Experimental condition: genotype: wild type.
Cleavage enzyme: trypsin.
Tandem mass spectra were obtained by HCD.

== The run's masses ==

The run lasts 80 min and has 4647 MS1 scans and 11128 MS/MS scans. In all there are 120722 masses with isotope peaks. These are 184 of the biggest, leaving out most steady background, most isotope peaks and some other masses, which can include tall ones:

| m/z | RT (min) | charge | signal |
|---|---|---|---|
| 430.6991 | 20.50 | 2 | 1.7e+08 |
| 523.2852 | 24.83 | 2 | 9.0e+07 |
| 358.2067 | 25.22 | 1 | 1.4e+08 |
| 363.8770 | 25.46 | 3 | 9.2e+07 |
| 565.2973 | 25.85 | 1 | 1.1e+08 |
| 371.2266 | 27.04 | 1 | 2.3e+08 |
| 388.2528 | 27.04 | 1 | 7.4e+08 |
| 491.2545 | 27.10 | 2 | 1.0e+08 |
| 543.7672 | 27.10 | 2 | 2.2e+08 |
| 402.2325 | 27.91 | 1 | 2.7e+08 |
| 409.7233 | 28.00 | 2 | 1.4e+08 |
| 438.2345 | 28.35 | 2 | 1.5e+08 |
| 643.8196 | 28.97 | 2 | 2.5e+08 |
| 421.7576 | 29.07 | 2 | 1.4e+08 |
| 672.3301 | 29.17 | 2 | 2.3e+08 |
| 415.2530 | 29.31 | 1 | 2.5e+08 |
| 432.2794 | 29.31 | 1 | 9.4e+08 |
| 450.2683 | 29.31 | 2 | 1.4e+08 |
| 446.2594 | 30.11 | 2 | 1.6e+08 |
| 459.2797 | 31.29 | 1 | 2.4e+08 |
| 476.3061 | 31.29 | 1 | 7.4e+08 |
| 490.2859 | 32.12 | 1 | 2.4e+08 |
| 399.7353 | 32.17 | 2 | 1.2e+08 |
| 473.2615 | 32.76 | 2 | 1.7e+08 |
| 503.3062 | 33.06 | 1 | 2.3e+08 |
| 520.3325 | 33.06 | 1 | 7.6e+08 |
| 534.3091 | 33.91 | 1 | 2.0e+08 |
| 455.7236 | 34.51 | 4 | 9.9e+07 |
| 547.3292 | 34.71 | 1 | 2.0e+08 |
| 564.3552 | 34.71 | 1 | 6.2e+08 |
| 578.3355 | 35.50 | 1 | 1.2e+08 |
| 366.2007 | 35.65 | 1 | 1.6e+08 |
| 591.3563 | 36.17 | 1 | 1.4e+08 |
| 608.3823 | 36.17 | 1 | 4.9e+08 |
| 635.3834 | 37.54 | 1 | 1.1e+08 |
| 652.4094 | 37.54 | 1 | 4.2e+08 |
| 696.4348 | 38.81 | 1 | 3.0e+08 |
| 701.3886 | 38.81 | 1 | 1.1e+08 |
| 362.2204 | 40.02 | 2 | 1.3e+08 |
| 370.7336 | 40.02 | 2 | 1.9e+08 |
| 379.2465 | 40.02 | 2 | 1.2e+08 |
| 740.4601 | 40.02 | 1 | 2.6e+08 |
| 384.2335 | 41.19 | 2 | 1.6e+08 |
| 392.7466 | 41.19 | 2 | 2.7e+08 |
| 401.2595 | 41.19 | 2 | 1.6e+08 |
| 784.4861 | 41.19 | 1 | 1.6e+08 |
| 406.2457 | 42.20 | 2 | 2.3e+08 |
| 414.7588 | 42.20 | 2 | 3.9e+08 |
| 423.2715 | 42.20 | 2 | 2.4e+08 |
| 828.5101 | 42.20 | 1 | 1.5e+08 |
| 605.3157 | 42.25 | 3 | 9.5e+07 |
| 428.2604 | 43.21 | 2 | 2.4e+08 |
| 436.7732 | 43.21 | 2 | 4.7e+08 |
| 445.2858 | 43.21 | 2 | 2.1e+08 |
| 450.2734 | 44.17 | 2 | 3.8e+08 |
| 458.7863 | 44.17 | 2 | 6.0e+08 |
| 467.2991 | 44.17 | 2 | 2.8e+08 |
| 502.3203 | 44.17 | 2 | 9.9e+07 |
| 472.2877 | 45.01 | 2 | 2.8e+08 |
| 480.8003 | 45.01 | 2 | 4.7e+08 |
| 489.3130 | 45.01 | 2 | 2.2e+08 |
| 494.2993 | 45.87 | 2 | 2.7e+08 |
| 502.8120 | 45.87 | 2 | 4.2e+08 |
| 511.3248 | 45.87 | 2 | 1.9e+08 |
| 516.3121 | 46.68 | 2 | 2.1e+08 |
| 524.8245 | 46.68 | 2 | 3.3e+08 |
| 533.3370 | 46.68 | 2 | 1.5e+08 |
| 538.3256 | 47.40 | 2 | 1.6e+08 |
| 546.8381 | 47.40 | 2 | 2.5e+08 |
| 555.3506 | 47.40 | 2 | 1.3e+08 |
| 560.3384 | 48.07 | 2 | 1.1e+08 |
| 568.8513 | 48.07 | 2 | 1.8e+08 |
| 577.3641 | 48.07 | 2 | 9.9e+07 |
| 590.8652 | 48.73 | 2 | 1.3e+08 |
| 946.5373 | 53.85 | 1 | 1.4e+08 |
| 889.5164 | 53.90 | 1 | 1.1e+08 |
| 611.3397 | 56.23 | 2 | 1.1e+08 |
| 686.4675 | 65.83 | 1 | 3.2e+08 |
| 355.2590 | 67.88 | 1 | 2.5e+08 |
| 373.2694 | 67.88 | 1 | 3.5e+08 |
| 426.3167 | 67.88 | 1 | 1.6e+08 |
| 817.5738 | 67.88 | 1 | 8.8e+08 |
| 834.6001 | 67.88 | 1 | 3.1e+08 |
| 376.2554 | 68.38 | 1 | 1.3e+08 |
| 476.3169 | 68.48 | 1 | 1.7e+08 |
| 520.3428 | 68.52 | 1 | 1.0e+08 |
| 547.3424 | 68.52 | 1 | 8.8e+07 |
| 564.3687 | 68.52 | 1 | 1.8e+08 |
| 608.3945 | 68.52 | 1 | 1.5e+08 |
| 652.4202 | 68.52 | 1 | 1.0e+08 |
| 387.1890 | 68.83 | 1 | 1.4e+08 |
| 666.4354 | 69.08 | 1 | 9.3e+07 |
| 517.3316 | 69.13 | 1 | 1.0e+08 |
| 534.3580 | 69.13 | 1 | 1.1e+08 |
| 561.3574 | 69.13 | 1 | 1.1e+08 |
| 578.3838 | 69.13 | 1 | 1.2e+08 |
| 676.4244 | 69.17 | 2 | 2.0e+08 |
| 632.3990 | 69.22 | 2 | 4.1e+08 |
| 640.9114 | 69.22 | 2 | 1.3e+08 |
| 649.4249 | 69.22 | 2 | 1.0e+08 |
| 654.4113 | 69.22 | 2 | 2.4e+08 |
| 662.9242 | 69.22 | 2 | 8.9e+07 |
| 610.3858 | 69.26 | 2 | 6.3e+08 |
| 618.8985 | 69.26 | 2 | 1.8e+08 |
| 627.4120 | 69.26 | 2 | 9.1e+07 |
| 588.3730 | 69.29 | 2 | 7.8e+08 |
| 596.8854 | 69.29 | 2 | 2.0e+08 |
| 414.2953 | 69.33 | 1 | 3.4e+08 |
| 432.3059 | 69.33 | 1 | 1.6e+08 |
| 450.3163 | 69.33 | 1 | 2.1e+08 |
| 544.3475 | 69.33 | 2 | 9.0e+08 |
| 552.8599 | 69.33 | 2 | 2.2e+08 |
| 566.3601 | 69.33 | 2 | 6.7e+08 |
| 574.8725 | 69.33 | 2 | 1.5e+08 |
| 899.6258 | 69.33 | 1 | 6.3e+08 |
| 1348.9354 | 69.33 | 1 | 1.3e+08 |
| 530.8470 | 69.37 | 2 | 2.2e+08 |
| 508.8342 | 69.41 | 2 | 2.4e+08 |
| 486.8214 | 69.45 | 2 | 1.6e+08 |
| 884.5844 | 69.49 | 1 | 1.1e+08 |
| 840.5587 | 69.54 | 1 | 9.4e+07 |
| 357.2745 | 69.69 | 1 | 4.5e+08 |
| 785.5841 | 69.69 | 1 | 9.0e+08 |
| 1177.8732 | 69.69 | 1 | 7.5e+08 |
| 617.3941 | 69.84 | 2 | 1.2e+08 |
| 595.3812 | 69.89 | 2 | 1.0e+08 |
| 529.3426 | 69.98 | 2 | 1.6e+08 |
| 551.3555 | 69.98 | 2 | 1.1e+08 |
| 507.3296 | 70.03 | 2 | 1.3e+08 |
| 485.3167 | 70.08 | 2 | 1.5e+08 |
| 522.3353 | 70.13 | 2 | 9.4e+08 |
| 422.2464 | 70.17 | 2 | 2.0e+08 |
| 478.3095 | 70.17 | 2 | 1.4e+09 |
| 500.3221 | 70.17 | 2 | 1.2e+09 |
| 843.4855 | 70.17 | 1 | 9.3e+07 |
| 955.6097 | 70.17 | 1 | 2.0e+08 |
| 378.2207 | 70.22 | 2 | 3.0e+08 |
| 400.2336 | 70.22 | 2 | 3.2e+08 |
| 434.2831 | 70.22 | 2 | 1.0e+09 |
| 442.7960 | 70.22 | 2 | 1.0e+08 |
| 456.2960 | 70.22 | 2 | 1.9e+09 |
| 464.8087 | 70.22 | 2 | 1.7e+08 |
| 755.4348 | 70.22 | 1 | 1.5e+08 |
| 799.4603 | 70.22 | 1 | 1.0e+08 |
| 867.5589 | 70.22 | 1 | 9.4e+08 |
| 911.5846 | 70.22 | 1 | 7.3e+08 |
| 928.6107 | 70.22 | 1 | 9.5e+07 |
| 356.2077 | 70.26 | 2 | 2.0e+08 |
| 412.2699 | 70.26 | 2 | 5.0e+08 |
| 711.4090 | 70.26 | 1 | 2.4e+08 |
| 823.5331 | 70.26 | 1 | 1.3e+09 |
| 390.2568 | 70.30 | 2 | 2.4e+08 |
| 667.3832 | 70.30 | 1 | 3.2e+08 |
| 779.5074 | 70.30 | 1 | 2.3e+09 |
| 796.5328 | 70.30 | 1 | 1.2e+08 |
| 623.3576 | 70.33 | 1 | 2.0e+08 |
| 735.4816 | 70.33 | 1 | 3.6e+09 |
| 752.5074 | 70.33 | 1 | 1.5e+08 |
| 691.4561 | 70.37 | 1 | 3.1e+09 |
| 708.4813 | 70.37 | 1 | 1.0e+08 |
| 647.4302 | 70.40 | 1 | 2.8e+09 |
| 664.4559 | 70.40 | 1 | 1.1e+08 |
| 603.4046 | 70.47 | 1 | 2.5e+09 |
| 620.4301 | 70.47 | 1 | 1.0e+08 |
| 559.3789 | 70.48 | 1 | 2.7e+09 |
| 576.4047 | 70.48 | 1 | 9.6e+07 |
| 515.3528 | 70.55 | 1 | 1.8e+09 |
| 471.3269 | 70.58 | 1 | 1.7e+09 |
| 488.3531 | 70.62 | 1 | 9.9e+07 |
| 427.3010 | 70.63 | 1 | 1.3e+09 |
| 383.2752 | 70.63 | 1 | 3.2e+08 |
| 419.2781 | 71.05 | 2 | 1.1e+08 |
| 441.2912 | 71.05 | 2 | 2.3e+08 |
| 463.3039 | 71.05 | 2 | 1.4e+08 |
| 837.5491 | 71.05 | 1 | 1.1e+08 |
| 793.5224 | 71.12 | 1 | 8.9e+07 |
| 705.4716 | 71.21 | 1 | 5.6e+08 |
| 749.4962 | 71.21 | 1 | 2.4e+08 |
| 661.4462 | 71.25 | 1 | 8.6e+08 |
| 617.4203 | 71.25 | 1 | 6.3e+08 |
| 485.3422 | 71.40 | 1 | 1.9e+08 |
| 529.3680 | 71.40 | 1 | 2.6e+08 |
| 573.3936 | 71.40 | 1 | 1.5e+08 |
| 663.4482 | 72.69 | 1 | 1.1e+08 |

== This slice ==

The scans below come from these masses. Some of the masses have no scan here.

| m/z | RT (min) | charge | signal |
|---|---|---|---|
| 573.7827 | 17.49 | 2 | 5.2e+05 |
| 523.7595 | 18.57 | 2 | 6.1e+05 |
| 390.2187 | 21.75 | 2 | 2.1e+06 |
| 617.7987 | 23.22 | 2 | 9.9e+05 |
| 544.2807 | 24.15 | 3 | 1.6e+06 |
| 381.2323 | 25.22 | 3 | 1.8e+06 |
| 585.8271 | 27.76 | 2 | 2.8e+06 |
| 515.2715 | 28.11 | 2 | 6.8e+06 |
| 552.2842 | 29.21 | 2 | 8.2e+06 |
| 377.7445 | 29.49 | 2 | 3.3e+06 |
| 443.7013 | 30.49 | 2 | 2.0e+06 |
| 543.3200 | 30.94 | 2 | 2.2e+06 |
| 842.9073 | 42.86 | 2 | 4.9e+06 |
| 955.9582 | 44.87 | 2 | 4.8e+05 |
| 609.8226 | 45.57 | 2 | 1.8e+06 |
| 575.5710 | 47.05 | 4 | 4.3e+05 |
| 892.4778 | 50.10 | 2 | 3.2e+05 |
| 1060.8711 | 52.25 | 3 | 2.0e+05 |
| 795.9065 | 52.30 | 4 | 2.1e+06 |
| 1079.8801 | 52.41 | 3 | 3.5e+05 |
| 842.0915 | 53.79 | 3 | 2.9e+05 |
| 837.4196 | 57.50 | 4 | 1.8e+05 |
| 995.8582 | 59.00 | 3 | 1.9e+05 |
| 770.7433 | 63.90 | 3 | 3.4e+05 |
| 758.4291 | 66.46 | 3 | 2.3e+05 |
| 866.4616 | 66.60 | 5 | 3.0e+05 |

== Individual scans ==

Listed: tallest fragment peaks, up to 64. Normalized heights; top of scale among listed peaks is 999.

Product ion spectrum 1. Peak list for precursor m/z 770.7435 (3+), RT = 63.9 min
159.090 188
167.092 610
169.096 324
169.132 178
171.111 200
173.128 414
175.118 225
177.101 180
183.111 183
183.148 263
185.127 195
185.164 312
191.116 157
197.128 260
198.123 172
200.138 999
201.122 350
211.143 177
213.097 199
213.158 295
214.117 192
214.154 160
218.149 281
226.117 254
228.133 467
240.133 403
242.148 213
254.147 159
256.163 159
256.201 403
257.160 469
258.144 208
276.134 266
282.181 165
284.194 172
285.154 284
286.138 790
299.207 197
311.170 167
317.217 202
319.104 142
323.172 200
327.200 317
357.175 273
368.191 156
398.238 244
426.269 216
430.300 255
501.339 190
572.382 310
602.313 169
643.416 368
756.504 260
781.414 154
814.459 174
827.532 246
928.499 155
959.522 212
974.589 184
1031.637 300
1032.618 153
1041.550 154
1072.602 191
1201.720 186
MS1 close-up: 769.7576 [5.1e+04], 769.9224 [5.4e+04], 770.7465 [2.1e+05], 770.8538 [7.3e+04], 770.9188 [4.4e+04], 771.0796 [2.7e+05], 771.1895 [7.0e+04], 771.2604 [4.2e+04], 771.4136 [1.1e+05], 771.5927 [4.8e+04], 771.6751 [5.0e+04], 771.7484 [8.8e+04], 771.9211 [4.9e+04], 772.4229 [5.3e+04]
Best match: [Carbamidomethyl]-LDAGSFGTM[Oxidation]GVGLGFAIAAALVAK
Assignment confidence: 90%
Labelled peaks: b(1) = 171.111; y(2)-H2O = 200.138; y(2)-NH3 = 201.122; internal-GVG = 214.117; y(2) = 218.149; internal-GLG = 228.133; internal-AIA = 256.163; a(2) = 258.144; internal-GFA = 276.134; internal-ALV = 284.194; b(2) = 286.138; y(3)-H2O = 299.207; y(3) = 317.217; internal-GVGL = 327.200; b(3) = 357.175; y(4) = 430.300; y(5) = 501.339; y(6) = 572.382; y(7) = 643.416; y(8) = 756.504; y(9) = 827.532; y(10) = 974.589; y(11) = 1031.637; y(13) = 1201.720

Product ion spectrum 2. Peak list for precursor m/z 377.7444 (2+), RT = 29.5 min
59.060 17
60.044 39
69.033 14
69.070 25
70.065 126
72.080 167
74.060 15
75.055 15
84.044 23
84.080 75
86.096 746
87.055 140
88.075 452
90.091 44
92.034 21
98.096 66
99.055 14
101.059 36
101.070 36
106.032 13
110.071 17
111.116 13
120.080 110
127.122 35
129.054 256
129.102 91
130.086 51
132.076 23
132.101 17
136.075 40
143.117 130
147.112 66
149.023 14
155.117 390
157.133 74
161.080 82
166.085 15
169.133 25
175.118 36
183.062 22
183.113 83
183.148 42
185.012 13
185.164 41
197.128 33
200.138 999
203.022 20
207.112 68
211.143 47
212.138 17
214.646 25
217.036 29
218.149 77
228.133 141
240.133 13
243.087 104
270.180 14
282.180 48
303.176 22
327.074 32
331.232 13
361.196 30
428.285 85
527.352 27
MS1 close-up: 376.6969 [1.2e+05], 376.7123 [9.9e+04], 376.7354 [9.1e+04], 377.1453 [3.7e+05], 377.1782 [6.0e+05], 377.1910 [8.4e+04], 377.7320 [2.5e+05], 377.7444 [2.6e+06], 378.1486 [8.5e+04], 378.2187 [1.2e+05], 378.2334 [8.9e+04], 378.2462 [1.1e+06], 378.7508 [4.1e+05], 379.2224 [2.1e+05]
Best match: [Carbamidomethyl]-GIVPLAK
Assignment confidence: 65%
Labelled peaks: P immonium = 70.065; V immonium = 72.080; K-NH3 immonium = 84.080; L/I immonium = 86.096; a(1) = 87.055; y(1)-H2O = 129.102; y(1)-NH3 = 130.086; y(1) = 147.112; internal-VP-CO = 169.133; internal-PL-CO = 183.148; internal-VP = 197.128; a(2) = 200.138; internal-PL = 211.143; y(4)^2 = 214.646; y(2) = 218.149; b(2) = 228.133; internal-PLA = 282.180; y(3) = 331.232; y(4) = 428.285; y(5) = 527.352

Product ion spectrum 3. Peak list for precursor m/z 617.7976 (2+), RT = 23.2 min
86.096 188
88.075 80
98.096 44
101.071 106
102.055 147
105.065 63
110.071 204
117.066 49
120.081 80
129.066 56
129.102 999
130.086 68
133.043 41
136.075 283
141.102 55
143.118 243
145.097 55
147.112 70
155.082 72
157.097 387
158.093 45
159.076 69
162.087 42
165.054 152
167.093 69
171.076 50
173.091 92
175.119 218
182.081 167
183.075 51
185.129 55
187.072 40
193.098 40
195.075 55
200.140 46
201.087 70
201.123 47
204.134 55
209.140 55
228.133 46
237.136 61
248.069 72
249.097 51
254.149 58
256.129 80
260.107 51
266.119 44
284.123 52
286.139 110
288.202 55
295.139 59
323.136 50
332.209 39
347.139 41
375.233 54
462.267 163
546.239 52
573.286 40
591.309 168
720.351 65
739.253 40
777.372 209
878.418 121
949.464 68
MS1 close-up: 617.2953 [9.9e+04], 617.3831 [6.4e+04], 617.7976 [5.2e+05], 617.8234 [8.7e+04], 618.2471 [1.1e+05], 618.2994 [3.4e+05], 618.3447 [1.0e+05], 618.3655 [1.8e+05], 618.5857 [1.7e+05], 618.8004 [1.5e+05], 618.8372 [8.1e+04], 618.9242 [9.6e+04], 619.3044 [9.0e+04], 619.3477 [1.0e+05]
Best match: GVEATGEESSIR
Assignment confidence: 99%
Labelled peaks: L/I immonium = 86.096; E immonium = 102.055; a(2) = 129.102; internal-AT-CO = 145.097; internal-AT-H2O = 155.082; b(2) = 157.097; y(1)-NH3 = 158.093; internal-TG = 159.076; internal-AT = 173.091; y(1) = 175.119; internal-EA-H2O = 183.075; internal-GE = 187.072; internal-EA = 201.087; internal-SI = 201.123; b(3) = 286.139; y(2) = 288.202; y(3) = 375.233; y(4) = 462.267; y(5) = 591.309; y(6) = 720.351; y(7) = 777.372; y(8) = 878.418; y(9) = 949.464

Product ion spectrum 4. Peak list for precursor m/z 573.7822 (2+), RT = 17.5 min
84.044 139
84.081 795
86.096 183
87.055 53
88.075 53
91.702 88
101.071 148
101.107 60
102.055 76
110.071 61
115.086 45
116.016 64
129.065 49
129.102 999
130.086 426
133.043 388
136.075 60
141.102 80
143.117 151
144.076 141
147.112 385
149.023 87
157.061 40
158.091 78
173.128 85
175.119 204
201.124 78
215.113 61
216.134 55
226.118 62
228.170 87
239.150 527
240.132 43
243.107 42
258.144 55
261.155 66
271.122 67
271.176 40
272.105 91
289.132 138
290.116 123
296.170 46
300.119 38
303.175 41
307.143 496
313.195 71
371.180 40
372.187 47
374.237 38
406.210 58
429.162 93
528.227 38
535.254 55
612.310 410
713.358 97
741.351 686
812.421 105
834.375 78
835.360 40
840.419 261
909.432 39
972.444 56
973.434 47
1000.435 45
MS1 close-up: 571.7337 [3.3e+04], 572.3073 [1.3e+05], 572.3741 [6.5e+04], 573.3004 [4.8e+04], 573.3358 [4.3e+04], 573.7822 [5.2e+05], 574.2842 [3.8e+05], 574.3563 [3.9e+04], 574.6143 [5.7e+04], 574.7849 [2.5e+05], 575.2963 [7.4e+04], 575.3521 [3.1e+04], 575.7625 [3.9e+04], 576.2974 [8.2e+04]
Best match: [Carbamidomethyl]-VRPSDEVC[Carbamidomethyl]K
Assignment confidence: 70%
Labelled peaks: E-H2O immonium = 84.044; K-NH3 immonium = 84.081; K immonium = 101.107; E immonium = 102.055; a(1) = 129.102; y(1)-NH3 = 130.086; C(cam) immonium = 133.043; y(1) = 147.112; y(2)-H2O = 289.132; y(2)-NH3 = 290.116; b(2)-NH3 = 296.170; internal-PSD = 300.119; y(2) = 307.143; b(2) = 313.195; b(6)^2 = 371.180; y(3) = 406.210; internal-PSDE = 429.162; internal-PSDEV = 528.227; y(4) = 535.254; b(5) = 612.310; a(6) = 713.358; b(6) = 741.351; a(7) = 812.421; y(7) = 834.375; b(7) = 840.419; y(8)-H2O = 972.444; y(8)-NH3 = 973.434

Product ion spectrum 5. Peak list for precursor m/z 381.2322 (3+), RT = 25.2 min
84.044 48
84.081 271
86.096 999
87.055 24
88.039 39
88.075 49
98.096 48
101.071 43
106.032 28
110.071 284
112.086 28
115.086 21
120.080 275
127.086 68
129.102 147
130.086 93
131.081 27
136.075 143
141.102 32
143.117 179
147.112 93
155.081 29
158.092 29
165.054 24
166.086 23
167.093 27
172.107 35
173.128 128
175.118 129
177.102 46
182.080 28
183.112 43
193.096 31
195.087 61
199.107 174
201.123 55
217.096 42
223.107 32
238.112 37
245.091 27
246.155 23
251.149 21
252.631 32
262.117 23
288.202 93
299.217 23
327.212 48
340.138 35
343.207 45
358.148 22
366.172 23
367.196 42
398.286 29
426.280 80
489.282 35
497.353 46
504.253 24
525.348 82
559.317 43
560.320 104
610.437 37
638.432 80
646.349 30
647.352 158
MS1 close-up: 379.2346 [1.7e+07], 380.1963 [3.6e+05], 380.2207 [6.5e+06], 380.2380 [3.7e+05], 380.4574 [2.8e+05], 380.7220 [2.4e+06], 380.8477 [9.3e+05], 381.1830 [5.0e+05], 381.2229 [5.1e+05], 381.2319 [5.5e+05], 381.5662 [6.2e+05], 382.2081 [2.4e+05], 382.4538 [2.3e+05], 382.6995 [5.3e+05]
Best match: [Carbamidomethyl]-RIVVLHGYK
Assignment confidence: 60%
Labelled peaks: K-NH3 immonium = 84.081; L/I immonium = 86.096; H immonium = 110.071; R-NH3 immonium = 112.086; y(1)-H2O = 129.102; y(1)-NH3 = 130.086; Y immonium = 136.075; y(1) = 147.112; internal-HG-CO = 167.093; internal-HG = 195.087; internal-LH = 251.149; y(4)^2 = 252.631; a(2) = 299.217; b(2) = 327.212; internal-HGY = 358.148; y(3) = 367.196; a(3) = 398.286; b(3) = 426.280; b(8)-H2O^2 = 489.282; a(4) = 497.353; y(4) = 504.253; b(4) = 525.348; a(5) = 610.437; b(5) = 638.432

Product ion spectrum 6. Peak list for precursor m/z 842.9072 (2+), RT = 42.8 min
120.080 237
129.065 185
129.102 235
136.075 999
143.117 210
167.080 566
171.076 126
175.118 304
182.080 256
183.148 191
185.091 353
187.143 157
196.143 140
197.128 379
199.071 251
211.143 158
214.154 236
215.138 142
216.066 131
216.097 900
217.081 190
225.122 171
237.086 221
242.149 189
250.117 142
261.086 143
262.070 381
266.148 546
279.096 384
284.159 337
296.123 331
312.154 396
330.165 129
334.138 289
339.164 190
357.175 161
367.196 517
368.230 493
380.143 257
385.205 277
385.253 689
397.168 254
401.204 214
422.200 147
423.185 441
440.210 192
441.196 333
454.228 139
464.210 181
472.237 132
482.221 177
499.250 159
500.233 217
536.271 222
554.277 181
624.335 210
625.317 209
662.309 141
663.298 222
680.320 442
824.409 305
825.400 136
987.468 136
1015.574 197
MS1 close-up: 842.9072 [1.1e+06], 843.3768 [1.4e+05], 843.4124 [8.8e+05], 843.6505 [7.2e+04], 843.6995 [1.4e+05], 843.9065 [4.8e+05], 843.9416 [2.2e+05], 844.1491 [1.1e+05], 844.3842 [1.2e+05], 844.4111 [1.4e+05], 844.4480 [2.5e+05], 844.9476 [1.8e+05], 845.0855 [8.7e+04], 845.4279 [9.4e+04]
Best match: QIDTLAAEYPSVTNY
Assignment confidence: 90%
Labelled peaks: Y immonium = 136.075; y(1) = 182.080; a(2) = 214.154; b(2)-NH3 = 225.122; b(2) = 242.149; internal-PSV-H2O = 266.148; y(2)-NH3 = 279.096; internal-PSV = 284.159; y(2) = 296.123; internal-IDT-H2O = 312.154; internal-IDT = 330.165; b(3)-H2O = 339.164; b(3) = 357.175; y(3)-NH3 = 380.143; internal-LAAE = 385.205; y(3) = 397.168; internal-DTLA = 401.204; b(4)-H2O = 440.210; b(4)-NH3 = 441.196; internal-PSVTN = 499.250; b(5)-NH3 = 554.277; b(6)-H2O = 624.335; b(6)-NH3 = 625.317; y(6)-H2O = 662.309; y(6)-NH3 = 663.298; y(6) = 680.320; b(8)-H2O = 824.409; b(8)-NH3 = 825.400; b(9)-H2O = 987.468

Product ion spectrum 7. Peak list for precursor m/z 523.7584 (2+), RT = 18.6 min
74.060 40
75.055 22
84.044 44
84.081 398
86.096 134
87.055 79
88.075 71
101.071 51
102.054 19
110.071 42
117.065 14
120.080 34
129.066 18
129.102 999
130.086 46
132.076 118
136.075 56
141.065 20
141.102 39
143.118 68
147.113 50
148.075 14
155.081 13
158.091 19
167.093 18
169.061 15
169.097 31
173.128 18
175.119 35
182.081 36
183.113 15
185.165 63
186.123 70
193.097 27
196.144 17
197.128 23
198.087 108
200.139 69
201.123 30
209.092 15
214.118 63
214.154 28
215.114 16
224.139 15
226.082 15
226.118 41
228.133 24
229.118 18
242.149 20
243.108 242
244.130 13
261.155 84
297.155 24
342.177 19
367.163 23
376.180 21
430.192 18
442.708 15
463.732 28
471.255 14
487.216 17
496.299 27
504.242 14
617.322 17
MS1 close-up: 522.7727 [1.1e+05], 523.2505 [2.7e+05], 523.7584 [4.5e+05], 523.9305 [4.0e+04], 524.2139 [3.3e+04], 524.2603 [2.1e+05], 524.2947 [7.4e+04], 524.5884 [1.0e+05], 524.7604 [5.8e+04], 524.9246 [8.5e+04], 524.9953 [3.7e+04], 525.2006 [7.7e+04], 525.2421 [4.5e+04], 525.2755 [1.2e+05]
Best match: [Carbamidomethyl]-VGTDIQDNK
Assignment confidence: 75%
Labelled peaks: T immonium = 74.060; Q-NH3 immonium = 84.044; K-NH3 immonium = 84.081; L/I immonium = 86.096; N immonium = 87.055; Q immonium = 101.071; a(1) = 129.102; y(1)-NH3 = 130.086; y(1) = 147.113; a(2) = 186.123; internal-DI-CO = 201.123; b(2) = 214.118; internal-IQ-CO = 214.154; internal-DI = 229.118; internal-IQ = 242.149; y(2)-NH3 = 244.130; y(2) = 261.155; b(3)-H2O = 297.155; y(3) = 376.180; b(4) = 430.192; y(4)-NH3 = 487.216; y(4) = 504.242; y(5) = 617.322

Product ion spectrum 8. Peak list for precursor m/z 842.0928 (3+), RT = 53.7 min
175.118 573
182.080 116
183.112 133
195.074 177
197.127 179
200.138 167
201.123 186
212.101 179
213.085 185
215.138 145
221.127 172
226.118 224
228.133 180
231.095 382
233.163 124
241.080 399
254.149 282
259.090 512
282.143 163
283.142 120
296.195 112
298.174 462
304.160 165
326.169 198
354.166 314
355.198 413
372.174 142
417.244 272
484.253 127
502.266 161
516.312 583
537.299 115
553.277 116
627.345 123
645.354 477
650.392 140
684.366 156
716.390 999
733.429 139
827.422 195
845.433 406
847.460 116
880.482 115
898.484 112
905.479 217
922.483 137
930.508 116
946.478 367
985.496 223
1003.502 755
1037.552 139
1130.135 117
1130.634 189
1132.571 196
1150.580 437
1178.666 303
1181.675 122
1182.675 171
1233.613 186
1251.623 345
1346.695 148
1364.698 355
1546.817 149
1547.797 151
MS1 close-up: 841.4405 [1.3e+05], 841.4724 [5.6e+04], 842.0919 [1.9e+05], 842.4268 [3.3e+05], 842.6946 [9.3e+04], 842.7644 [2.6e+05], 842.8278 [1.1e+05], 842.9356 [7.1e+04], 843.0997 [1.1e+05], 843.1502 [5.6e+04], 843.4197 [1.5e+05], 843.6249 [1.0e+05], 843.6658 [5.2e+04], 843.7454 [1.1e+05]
Best match: GEGGPPGAAGPAGGSGPAGPPGPQGVKGER as its M+1 isotope
Assignment confidence: 60%
Labelled peaks: y(1) = 175.118; y(2) = 304.160; y(6)-H2O = 627.345; y(6) = 645.354; y(29)^2 = 1233.613; y(14) = 1346.695; y(17) = 1547.797

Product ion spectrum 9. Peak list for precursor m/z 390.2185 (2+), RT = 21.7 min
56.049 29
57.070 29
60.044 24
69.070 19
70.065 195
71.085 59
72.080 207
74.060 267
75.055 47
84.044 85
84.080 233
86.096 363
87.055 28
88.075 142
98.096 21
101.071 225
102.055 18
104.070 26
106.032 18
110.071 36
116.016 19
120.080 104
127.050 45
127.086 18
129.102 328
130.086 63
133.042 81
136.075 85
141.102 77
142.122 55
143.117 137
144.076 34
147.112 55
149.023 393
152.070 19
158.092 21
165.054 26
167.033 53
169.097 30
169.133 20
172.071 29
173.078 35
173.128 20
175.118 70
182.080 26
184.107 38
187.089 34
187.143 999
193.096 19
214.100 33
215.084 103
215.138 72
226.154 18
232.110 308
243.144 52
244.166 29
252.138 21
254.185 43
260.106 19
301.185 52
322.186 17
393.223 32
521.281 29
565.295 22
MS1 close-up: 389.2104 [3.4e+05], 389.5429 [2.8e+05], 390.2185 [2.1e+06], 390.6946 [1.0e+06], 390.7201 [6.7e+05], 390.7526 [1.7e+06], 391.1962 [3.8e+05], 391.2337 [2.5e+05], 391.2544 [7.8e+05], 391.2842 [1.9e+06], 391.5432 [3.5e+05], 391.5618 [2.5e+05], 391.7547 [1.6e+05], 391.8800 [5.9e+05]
Best match: no confident match

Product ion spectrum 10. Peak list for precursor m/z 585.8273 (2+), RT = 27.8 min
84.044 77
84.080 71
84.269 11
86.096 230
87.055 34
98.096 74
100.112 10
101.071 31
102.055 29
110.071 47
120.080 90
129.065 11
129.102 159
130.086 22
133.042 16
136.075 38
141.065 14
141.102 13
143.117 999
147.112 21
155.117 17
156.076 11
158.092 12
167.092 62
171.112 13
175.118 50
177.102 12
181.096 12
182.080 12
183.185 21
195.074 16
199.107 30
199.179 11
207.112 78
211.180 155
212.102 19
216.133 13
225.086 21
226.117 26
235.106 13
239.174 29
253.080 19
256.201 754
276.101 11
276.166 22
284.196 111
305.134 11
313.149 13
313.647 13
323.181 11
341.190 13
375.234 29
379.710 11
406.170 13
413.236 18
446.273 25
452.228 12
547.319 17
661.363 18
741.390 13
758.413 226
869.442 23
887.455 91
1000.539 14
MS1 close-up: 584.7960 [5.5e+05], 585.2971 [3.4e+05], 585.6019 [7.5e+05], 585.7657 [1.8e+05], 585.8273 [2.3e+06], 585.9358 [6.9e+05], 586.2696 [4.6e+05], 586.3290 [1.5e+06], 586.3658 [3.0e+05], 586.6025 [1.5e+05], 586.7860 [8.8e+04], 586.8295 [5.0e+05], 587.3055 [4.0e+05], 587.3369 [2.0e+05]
Best match: [Carbamidomethyl]-LIEPNTAVTR
Assignment confidence: 90%
Labelled peaks: E-H2O immonium = 84.044; L/I immonium = 86.096; N immonium = 87.055; E immonium = 102.055; a(1) = 143.117; y(1)-NH3 = 158.092; b(1) = 171.112; y(1) = 175.118; internal-PN = 212.102; a(2) = 256.201; y(2) = 276.166; b(2) = 284.196; internal-PNT = 313.149; y(3) = 375.234; y(7)^2 = 379.710; b(3) = 413.236; y(4) = 446.273; y(5) = 547.319; y(6) = 661.363; y(7)-NH3 = 741.390; y(7) = 758.413; y(8)-H2O = 869.442; y(8) = 887.455; y(9) = 1000.539

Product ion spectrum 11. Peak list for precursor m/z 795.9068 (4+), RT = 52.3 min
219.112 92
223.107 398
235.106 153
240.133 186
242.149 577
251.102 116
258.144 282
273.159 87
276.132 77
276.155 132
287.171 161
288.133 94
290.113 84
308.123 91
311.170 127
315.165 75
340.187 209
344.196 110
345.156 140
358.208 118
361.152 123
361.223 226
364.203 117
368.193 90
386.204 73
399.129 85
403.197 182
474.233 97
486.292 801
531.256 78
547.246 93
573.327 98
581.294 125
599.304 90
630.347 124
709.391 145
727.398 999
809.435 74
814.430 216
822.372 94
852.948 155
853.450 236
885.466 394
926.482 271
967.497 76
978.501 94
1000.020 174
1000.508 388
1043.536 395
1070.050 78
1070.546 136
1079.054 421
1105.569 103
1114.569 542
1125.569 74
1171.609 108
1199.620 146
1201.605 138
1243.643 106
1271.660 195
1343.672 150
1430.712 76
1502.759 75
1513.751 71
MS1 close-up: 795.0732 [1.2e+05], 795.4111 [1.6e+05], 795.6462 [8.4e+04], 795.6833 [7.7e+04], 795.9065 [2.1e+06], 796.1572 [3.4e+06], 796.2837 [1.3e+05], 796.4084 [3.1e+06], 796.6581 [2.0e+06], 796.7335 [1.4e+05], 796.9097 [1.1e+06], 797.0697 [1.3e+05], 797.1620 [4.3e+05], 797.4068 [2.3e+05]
Best match: IGAFSYGSGLAASFFSFRVSKDASPGSPLEK
Assignment confidence: 99%
Labelled peaks: internal-AF = 219.112; internal-SY-CO = 223.107; internal-FS = 235.106; b(3) = 242.149; internal-SY = 251.102; y(2)-H2O = 258.144; internal-GAF = 276.132; y(2) = 276.155; internal-SYG-H2O = 290.113; internal-SYG = 308.123; internal-KDA = 315.165; internal-PLE = 340.187; y(7)^2 = 364.203; y(4) = 486.292; y(5) = 573.327; internal-PGSPLE = 581.294; y(12)-H2O^2 = 599.304; y(6) = 630.347; y(7)-H2O = 709.391; y(7) = 727.398; y(15)^2 = 809.435; y(8) = 814.430; b(9)-H2O = 822.372; y(16)^2 = 852.948; y(16)^2 isotope = 853.450; y(9) = 885.466; y(17)^2 = 926.482; y(18)^2 = 1000.020; y(19)^2 = 1043.536; y(20)-H2O^2 = 1070.050; y(20)-NH3^2 = 1070.546; y(20)^2 = 1079.054; y(21)-H2O^2 = 1105.569; y(21)^2 = 1114.569; y(23)^2 = 1199.620; y(25)^2 = 1271.660

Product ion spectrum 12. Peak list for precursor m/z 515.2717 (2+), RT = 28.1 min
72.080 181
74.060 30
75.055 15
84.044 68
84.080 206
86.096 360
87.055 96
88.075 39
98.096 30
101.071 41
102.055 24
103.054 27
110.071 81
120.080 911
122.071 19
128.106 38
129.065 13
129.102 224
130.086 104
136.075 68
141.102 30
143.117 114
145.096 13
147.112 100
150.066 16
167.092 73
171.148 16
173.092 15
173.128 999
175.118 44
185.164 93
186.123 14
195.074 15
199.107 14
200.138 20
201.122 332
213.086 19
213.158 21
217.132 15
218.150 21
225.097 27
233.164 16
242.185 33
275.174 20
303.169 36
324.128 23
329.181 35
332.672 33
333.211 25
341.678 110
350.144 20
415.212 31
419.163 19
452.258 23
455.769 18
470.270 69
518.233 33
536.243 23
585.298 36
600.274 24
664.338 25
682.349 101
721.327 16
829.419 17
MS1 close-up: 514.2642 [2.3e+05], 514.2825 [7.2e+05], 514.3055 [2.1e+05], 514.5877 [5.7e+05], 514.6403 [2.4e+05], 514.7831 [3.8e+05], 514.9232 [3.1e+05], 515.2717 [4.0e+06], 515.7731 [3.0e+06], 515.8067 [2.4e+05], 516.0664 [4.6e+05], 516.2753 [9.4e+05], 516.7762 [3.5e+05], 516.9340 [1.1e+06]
Best match: SLFPDHSVK
Assignment confidence: 99%
Labelled peaks: V immonium = 72.080; K-NH3 immonium = 84.080; L/I immonium = 86.096; H immonium = 110.071; F immonium = 120.080; y(1)-H2O = 129.102; y(1)-NH3 = 130.086; y(1) = 147.112; a(2) = 173.128; b(2) = 201.122; internal-PD = 213.086; internal-HS = 225.097; y(6)-H2O^2 = 332.672; y(3) = 333.211; y(6)^2 = 341.678; internal-PDH = 350.144; y(7)^2 = 415.212; y(4)-H2O = 452.258; y(4) = 470.270; internal-PDHSV = 536.243; y(5) = 585.298; y(6)-H2O = 664.338; y(6) = 682.349; y(7) = 829.419

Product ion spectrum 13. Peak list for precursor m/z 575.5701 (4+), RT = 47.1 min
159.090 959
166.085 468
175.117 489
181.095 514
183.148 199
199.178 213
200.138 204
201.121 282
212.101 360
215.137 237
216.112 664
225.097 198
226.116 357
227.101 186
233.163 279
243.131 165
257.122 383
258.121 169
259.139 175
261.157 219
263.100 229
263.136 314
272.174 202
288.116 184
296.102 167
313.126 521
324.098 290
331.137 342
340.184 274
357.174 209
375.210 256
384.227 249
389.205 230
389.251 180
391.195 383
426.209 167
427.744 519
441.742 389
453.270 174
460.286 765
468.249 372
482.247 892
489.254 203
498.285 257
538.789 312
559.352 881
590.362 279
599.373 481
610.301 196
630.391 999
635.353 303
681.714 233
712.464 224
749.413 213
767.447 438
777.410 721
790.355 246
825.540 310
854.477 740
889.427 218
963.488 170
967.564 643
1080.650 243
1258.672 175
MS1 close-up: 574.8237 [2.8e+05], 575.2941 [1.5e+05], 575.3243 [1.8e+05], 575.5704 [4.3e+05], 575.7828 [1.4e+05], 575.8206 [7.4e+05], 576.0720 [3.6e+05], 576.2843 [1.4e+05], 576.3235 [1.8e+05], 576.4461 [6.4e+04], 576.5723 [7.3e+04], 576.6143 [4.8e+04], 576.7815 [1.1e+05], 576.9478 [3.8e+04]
Best match: [Carbamidomethyl]-AQPIRWSHWILSHAVALTR
Assignment confidence: 65%
Labelled peaks: W immonium = 159.090; y(1) = 175.117; b(2) = 257.122; y(2)-NH3 = 259.139; y(7)^2 = 384.227; y(3) = 389.251; y(8)^2 = 427.744; y(4) = 460.286; y(5) = 559.352; b(9)^2 = 610.301; y(6) = 630.391; y(17)^3 = 681.714; y(7) = 767.447; internal-PIRWSH = 777.410; y(8) = 854.477; y(9) = 967.564; y(10) = 1080.650

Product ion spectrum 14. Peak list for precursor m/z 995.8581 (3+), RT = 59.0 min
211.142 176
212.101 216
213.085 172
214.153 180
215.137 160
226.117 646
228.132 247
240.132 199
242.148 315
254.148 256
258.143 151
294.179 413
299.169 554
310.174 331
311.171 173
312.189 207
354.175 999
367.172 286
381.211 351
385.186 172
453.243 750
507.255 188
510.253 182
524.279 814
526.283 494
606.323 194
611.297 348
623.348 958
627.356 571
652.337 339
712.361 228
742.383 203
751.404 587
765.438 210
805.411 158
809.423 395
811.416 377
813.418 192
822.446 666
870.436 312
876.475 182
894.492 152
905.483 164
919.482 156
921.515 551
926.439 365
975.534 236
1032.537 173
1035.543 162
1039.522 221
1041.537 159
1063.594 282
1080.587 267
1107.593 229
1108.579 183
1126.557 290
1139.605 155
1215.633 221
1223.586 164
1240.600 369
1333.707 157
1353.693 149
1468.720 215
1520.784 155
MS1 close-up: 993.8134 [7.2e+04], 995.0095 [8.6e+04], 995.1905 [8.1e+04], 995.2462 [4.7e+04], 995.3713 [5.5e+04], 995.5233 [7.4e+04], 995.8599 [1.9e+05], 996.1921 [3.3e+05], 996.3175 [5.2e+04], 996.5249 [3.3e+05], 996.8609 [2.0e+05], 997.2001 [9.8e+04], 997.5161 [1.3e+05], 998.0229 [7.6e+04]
Best match: [Carbamidomethyl]-IQPQQVAVWPTLVDINSLDSLTEAYK
Assignment confidence: 75%
Labelled peaks: internal-PTL-H2O = 294.179; b(2) = 299.169; y(2) = 310.174; internal-PTL = 312.189; internal-QPQ = 354.175; internal-WPT-H2O = 367.172; y(3) = 381.211; internal-WPT = 385.186; internal-PQQV = 453.243; b(4)-NH3 = 507.255; y(4) = 510.253; b(4) = 524.279; internal-PTLVD = 526.283; y(5) = 611.297; internal-PQQVAV = 623.348; b(5) = 652.337; b(6) = 751.404; b(7)-NH3 = 805.411; y(7) = 811.416; b(7) = 822.446; b(8) = 921.515; y(8) = 926.439; y(9) = 1039.522; b(9) = 1107.593; y(10) = 1126.557; y(11)-NH3 = 1223.586; y(11) = 1240.600; y(12) = 1353.693; y(13) = 1468.720

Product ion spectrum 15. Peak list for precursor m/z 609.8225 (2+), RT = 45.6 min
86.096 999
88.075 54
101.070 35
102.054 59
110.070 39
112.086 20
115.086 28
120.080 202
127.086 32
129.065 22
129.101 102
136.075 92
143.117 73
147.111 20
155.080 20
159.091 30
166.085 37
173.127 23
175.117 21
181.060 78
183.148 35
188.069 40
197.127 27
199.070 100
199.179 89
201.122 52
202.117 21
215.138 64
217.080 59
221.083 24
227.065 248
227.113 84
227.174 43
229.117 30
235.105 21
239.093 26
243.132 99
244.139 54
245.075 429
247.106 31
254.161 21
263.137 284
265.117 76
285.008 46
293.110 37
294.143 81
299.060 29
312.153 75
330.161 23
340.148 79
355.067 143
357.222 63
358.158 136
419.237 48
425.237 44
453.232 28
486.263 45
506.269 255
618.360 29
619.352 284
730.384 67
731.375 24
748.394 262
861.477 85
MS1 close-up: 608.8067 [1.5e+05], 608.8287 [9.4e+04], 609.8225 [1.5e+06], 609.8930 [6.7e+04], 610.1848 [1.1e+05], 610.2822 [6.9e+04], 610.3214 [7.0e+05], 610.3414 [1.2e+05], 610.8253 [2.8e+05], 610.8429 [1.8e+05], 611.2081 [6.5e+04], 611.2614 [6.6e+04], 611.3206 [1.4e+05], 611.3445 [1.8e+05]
Best match: EDLLEISRPF
Assignment confidence: 99%
Labelled peaks: L/I immonium = 86.096; a(1) = 102.054; R-NH3 immonium = 112.086; F immonium = 120.080; y(1) = 166.085; internal-IS-CO = 173.127; internal-LL-CO = 199.179; internal-IS = 201.122; internal-LE-CO = 215.138; a(2) = 217.080; b(2)-H2O = 227.065; internal-LL = 227.174; internal-DL = 229.117; internal-LE = 243.132; internal-SR = 244.139; b(2) = 245.075; internal-RP = 254.161; y(2) = 263.137; a(3) = 330.161; b(3)-H2O = 340.148; internal-ISR = 357.222; b(3) = 358.158; y(3) = 419.237; b(4)-H2O = 453.232; internal-EISR = 486.263; y(4) = 506.269; y(5) = 619.352; y(6)-H2O = 730.384; y(6) = 748.394; y(7) = 861.477

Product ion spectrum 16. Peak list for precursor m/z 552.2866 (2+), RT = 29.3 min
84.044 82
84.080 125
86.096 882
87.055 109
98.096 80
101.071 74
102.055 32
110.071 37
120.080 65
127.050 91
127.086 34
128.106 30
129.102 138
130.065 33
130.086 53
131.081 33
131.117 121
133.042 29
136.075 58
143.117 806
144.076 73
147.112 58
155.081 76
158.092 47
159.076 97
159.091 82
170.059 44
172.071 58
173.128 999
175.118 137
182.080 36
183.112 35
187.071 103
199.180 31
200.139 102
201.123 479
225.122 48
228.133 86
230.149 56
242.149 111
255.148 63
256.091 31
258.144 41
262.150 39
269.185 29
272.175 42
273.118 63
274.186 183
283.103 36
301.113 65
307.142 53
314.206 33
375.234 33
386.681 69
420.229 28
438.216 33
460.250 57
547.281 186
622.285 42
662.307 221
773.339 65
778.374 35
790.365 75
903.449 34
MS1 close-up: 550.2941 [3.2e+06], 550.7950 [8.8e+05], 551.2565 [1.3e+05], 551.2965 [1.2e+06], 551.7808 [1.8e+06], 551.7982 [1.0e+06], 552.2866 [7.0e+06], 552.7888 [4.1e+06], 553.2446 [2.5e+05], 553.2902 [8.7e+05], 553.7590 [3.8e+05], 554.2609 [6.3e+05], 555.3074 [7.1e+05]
Best match: SLLQDSGEVR
Assignment confidence: 99%
Labelled peaks: E-H2O immonium = 84.044; L/I immonium = 86.096; Q immonium = 101.071; E immonium = 102.055; y(1)-NH3 = 158.092; internal-GE-CO = 159.076; a(2) = 173.128; y(1) = 175.118; b(2)-H2O = 183.112; internal-GE = 187.071; b(2) = 201.123; internal-LQ = 242.149; y(2) = 274.186; b(3) = 314.206; y(7)-H2O^2 = 386.681; y(4) = 460.250; y(5) = 547.281; y(6) = 662.307; y(7)-NH3 = 773.339; y(7) = 790.365; y(8) = 903.449

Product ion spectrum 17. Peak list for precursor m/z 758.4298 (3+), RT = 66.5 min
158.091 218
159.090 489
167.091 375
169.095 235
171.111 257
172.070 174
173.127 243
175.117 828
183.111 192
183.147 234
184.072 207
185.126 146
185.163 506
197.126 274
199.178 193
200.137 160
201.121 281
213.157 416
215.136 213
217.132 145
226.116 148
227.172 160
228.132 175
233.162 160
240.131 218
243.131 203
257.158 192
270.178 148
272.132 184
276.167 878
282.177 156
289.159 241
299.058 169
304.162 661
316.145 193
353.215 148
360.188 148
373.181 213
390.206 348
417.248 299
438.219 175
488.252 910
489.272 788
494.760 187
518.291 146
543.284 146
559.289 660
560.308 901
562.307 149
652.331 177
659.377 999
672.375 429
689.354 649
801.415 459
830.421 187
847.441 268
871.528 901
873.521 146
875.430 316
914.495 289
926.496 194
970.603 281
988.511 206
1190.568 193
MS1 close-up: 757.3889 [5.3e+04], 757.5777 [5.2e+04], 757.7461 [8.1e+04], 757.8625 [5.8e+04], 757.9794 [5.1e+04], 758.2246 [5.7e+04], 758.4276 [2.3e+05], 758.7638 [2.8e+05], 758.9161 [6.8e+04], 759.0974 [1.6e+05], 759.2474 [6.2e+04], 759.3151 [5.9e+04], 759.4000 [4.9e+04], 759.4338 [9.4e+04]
Best match: [Carbamidomethyl]-VFITNGWLSDLVIVVAVTNR
Assignment confidence: 70%
Labelled peaks: y(1)-NH3 = 158.091; W immonium = 159.090; internal-VA = 171.111; internal-NG = 172.070; internal-LS-CO = 173.127; y(1) = 175.117; internal-LS-H2O = 183.111; internal-LV-CO = 185.163; internal-IT-H2O = 197.126; internal-LS = 201.121; internal-LV = 213.157; internal-IT = 215.136; internal-VVA = 270.178; y(2)-NH3 = 272.132; a(2) = 276.167; y(2) = 289.159; b(2) = 304.162; internal-LSD = 316.145; y(3)-NH3 = 373.181; y(3) = 390.206; b(3) = 417.248; y(4) = 489.272; b(4) = 518.291; y(5)-NH3 = 543.284; y(5) = 560.308; y(6) = 659.377; b(6) = 689.354; a(7) = 847.441; y(8) = 871.528; b(7) = 875.430; y(9) = 970.603; b(8) = 988.511; b(10) = 1190.568

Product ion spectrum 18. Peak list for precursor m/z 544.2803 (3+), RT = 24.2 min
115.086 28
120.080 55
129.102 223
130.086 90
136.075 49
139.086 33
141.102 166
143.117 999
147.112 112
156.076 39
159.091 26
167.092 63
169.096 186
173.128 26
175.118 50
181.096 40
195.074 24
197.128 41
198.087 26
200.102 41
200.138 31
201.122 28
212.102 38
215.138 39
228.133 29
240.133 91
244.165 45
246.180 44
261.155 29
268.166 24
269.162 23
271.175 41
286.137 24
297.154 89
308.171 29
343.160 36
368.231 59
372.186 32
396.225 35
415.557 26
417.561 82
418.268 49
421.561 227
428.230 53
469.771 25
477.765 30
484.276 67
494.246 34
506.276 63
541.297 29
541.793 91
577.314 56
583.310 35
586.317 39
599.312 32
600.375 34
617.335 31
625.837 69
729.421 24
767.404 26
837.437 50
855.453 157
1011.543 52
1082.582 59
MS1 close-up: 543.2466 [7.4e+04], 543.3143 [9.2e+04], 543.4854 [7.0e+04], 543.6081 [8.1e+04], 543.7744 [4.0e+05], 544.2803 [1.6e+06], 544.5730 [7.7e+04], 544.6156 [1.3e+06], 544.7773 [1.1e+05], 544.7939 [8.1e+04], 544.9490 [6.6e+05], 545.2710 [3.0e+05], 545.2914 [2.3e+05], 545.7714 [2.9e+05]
Best match: no peptide assigned

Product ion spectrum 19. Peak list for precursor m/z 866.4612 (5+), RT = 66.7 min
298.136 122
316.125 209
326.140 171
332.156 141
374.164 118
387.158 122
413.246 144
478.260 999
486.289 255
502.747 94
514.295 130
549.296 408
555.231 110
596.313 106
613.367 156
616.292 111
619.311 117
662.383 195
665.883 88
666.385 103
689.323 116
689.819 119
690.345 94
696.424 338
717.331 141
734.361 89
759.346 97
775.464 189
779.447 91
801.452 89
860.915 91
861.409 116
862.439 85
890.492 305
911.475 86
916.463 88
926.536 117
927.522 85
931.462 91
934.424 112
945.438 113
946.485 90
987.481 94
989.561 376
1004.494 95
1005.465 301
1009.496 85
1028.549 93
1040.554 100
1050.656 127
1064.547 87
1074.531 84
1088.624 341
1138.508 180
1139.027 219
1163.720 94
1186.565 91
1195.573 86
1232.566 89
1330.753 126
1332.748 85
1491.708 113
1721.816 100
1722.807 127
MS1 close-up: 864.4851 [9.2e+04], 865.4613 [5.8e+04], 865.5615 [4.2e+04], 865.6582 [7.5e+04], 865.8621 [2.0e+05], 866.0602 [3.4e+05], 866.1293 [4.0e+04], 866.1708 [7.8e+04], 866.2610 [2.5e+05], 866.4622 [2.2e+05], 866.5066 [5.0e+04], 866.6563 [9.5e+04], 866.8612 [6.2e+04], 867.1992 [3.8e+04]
Best match: TKQFAPIHAEAPEFIEMSVEQEILVTGIKVVDLLAPYAK as its M+3 isotope
Assignment confidence: 25%
Next best: TKQ[Deamidated]FAPIHAEAPEFIEMSVEQEILVTGIKVVDLLAPYAK as its M+2 isotope (15%); TKQFAPIHAEAPEFIEMSVEQ[Deamidated]EILVTGIKVVDLLAPYAK as its M+2 isotope (15%)
Labelled peaks, assuming the first: internal-EAP = 298.136; internal-APY = 332.156; internal-PEF = 374.164; y(4) = 478.260; y(5) = 549.296; internal-PEFIE = 616.292; internal-PIHAEA = 619.311; y(6) = 662.383; y(7) = 775.464; y(8) = 890.492; y(9) = 989.561; y(10) = 1088.624

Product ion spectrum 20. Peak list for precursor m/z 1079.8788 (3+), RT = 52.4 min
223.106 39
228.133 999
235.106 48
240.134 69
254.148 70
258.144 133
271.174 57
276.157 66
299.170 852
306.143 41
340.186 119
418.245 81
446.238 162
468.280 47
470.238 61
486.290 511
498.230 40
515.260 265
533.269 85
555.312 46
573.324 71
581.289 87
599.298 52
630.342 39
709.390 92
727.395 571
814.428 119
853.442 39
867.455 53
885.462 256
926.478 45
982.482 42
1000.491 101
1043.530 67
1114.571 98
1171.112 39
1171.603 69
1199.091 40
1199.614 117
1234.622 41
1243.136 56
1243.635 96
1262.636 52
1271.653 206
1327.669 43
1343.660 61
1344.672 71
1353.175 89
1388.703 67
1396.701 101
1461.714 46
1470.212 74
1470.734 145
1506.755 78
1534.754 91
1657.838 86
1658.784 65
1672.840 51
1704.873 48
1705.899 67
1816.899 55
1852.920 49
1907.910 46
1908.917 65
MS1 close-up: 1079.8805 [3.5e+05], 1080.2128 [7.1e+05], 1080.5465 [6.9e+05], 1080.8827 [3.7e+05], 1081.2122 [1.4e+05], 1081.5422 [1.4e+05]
Best match: unassigned

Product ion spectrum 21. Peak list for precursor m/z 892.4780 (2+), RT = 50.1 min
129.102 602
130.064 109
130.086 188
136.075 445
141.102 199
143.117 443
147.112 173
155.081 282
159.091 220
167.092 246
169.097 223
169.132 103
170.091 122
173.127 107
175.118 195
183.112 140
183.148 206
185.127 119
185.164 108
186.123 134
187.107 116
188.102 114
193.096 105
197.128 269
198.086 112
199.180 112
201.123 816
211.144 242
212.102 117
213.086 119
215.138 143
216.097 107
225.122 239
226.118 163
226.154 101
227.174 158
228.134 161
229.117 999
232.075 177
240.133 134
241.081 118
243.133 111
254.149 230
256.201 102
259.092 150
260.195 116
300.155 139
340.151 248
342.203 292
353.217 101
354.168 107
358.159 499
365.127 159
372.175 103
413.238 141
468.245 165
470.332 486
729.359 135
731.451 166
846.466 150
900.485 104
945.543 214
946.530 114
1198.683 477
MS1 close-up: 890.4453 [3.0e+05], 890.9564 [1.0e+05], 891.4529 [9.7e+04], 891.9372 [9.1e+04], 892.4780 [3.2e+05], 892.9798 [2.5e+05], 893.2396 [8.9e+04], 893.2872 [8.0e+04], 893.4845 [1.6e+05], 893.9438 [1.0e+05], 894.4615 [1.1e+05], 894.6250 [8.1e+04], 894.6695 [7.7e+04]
Best match: VEELDPGVVDNFPLLK
Assignment confidence: 99%
Labelled peaks: y(1)-H2O = 129.102; y(1)-NH3 = 130.086; y(1) = 147.112; a(2) = 201.123; b(2) = 229.117; internal-PGV = 254.149; y(2) = 260.195; b(3)-H2O = 340.151; internal-PGVV = 353.217; internal-EEL-H2O = 354.168; b(3) = 358.159; internal-EEL = 372.175; internal-PGVVD = 468.245; y(4) = 470.332; y(6) = 731.451; y(7) = 846.466; y(8) = 945.543; y(11) = 1198.683

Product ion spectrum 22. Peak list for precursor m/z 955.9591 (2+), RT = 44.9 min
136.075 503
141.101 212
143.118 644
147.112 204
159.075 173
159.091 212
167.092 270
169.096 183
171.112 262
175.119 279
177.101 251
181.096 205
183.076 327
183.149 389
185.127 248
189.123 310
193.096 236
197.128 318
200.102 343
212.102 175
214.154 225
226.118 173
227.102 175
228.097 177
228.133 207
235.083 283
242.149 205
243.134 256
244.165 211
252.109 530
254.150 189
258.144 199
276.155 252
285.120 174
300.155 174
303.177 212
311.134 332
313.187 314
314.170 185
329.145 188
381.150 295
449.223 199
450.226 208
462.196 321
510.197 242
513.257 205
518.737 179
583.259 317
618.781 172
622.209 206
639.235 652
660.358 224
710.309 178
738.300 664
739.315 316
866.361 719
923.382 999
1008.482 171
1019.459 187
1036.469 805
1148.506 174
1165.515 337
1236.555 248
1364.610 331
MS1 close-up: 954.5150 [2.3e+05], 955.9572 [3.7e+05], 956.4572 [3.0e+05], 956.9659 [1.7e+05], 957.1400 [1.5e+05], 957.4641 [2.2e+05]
Best match: NHEEEVQGLEAQIASSGL
Assignment confidence: 99%
Labelled peaks: internal-AS = 159.075; y(2)-H2O = 171.112; internal-IA = 185.127; y(2) = 189.123; internal-AQ = 200.102; internal-QI-CO = 214.154; internal-VQ = 228.133; b(2)-NH3 = 235.083; internal-QI = 242.149; internal-LE = 243.134; b(2) = 252.109; y(3)-H2O = 258.144; y(3) = 276.155; internal-GLE = 300.155; internal-EAQ-H2O = 311.134; internal-AQI = 313.187; internal-LEA = 314.170; internal-EAQ = 329.145; b(3) = 381.150; b(4) = 510.197; b(9)^2 = 518.737; b(10)^2 = 583.259; b(11)^2 = 618.781; b(5)-NH3 = 622.209; b(5) = 639.235; a(6) = 710.309; b(6) = 738.300; b(7) = 866.361; b(8) = 923.382; b(9) = 1036.469; b(10) = 1165.515; b(11) = 1236.555; b(12) = 1364.610

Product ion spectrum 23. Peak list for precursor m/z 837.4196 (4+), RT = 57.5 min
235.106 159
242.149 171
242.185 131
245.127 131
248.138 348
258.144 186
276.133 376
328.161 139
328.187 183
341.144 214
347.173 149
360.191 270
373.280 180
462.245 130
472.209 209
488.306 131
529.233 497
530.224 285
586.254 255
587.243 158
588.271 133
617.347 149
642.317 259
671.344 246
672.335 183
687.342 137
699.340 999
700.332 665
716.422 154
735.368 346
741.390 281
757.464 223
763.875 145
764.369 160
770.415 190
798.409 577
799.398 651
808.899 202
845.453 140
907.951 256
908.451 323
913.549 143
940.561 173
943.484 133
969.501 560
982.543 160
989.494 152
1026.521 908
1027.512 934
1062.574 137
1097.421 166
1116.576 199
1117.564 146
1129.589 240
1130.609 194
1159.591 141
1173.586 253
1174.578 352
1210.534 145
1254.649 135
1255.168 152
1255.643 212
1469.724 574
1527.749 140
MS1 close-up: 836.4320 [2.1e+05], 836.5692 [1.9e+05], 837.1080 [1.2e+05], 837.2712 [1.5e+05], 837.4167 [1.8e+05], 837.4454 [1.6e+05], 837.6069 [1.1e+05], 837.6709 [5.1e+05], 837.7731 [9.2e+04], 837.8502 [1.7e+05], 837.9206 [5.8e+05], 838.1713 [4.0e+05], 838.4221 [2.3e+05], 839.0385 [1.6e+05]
Best match: [Carbamidomethyl]-RAEDGIVLDFPVYPTFPQDFHEVEDLIK
Assignment confidence: 70%
Labelled peaks: y(2)-H2O = 242.185; internal-VLD = 328.187; internal-PQD = 341.144; internal-PVY = 360.191; y(3) = 373.280; y(4) = 488.306; b(4) = 529.233; b(5) = 586.254; y(5) = 617.347; a(6) = 671.344; b(6) = 699.340; y(6) = 716.422; y(12)^2 = 735.368; a(7) = 770.415; b(7) = 798.409; y(13)^2 = 808.899; y(7) = 845.453; y(15)^2 = 907.951; y(15)^2 isotope = 908.451; y(16)^2 = 989.494; b(9) = 1026.521; y(9) = 1129.589; b(10) = 1173.586; y(12) = 1469.724

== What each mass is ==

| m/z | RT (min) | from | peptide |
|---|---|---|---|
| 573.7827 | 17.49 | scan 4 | [Carbamidomethyl]-VRPSDEVC[Carbamidomethyl]K (uncertain) |
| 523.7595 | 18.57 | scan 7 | [Carbamidomethyl]-VGTDIQDNK (uncertain) |
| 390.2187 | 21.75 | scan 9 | unknown |
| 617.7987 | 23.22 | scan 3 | GVEATGEESSIR |
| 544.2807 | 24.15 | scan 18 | unknown |
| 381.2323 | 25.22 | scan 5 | [Carbamidomethyl]-RIVVLHGYK (uncertain) |
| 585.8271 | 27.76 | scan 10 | [Carbamidomethyl]-LIEPNTAVTR |
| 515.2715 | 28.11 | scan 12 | SLFPDHSVK |
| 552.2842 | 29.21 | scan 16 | SLLQDSGEVR |
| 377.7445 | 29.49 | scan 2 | [Carbamidomethyl]-GIVPLAK (uncertain) |
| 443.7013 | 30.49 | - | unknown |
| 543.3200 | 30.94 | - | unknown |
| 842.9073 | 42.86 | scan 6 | QIDTLAAEYPSVTNY |
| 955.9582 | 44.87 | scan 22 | NHEEEVQGLEAQIASSGL |
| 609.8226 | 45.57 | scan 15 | EDLLEISRPF |
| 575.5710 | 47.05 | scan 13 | [Carbamidomethyl]-AQPIRWSHWILSHAVALTR (uncertain) |
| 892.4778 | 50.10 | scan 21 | VEELDPGVVDNFPLLK |
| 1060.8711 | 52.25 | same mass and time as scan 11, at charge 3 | IGAFSYGSGLAASFFSFRVSKDASPGSPLEK |
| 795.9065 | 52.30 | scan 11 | IGAFSYGSGLAASFFSFRVSKDASPGSPLEK |
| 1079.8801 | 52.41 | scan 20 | unknown |
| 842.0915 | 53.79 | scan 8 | GEGGPPGAAGPAGGSGPAGPPGPQGVKGER as its M+1 isotope (uncertain) |
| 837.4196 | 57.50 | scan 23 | [Carbamidomethyl]-RAEDGIVLDFPVYPTFPQDFHEVEDLIK (uncertain) |
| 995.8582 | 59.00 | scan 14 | [Carbamidomethyl]-IQPQQVAVWPTLVDINSLDSLTEAYK (uncertain) |
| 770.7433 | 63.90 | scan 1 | [Carbamidomethyl]-LDAGSFGTM[Oxidation]GVGLGFAIAAALVAK |
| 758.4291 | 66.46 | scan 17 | [Carbamidomethyl]-VFITNGWLSDLVIVVAVTNR (uncertain) |
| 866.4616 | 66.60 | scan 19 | TKQFAPIHAEAPEFIEMSVEQEILVTGIKVVDLLAPYAK as its M+3 isotope (only a guess) |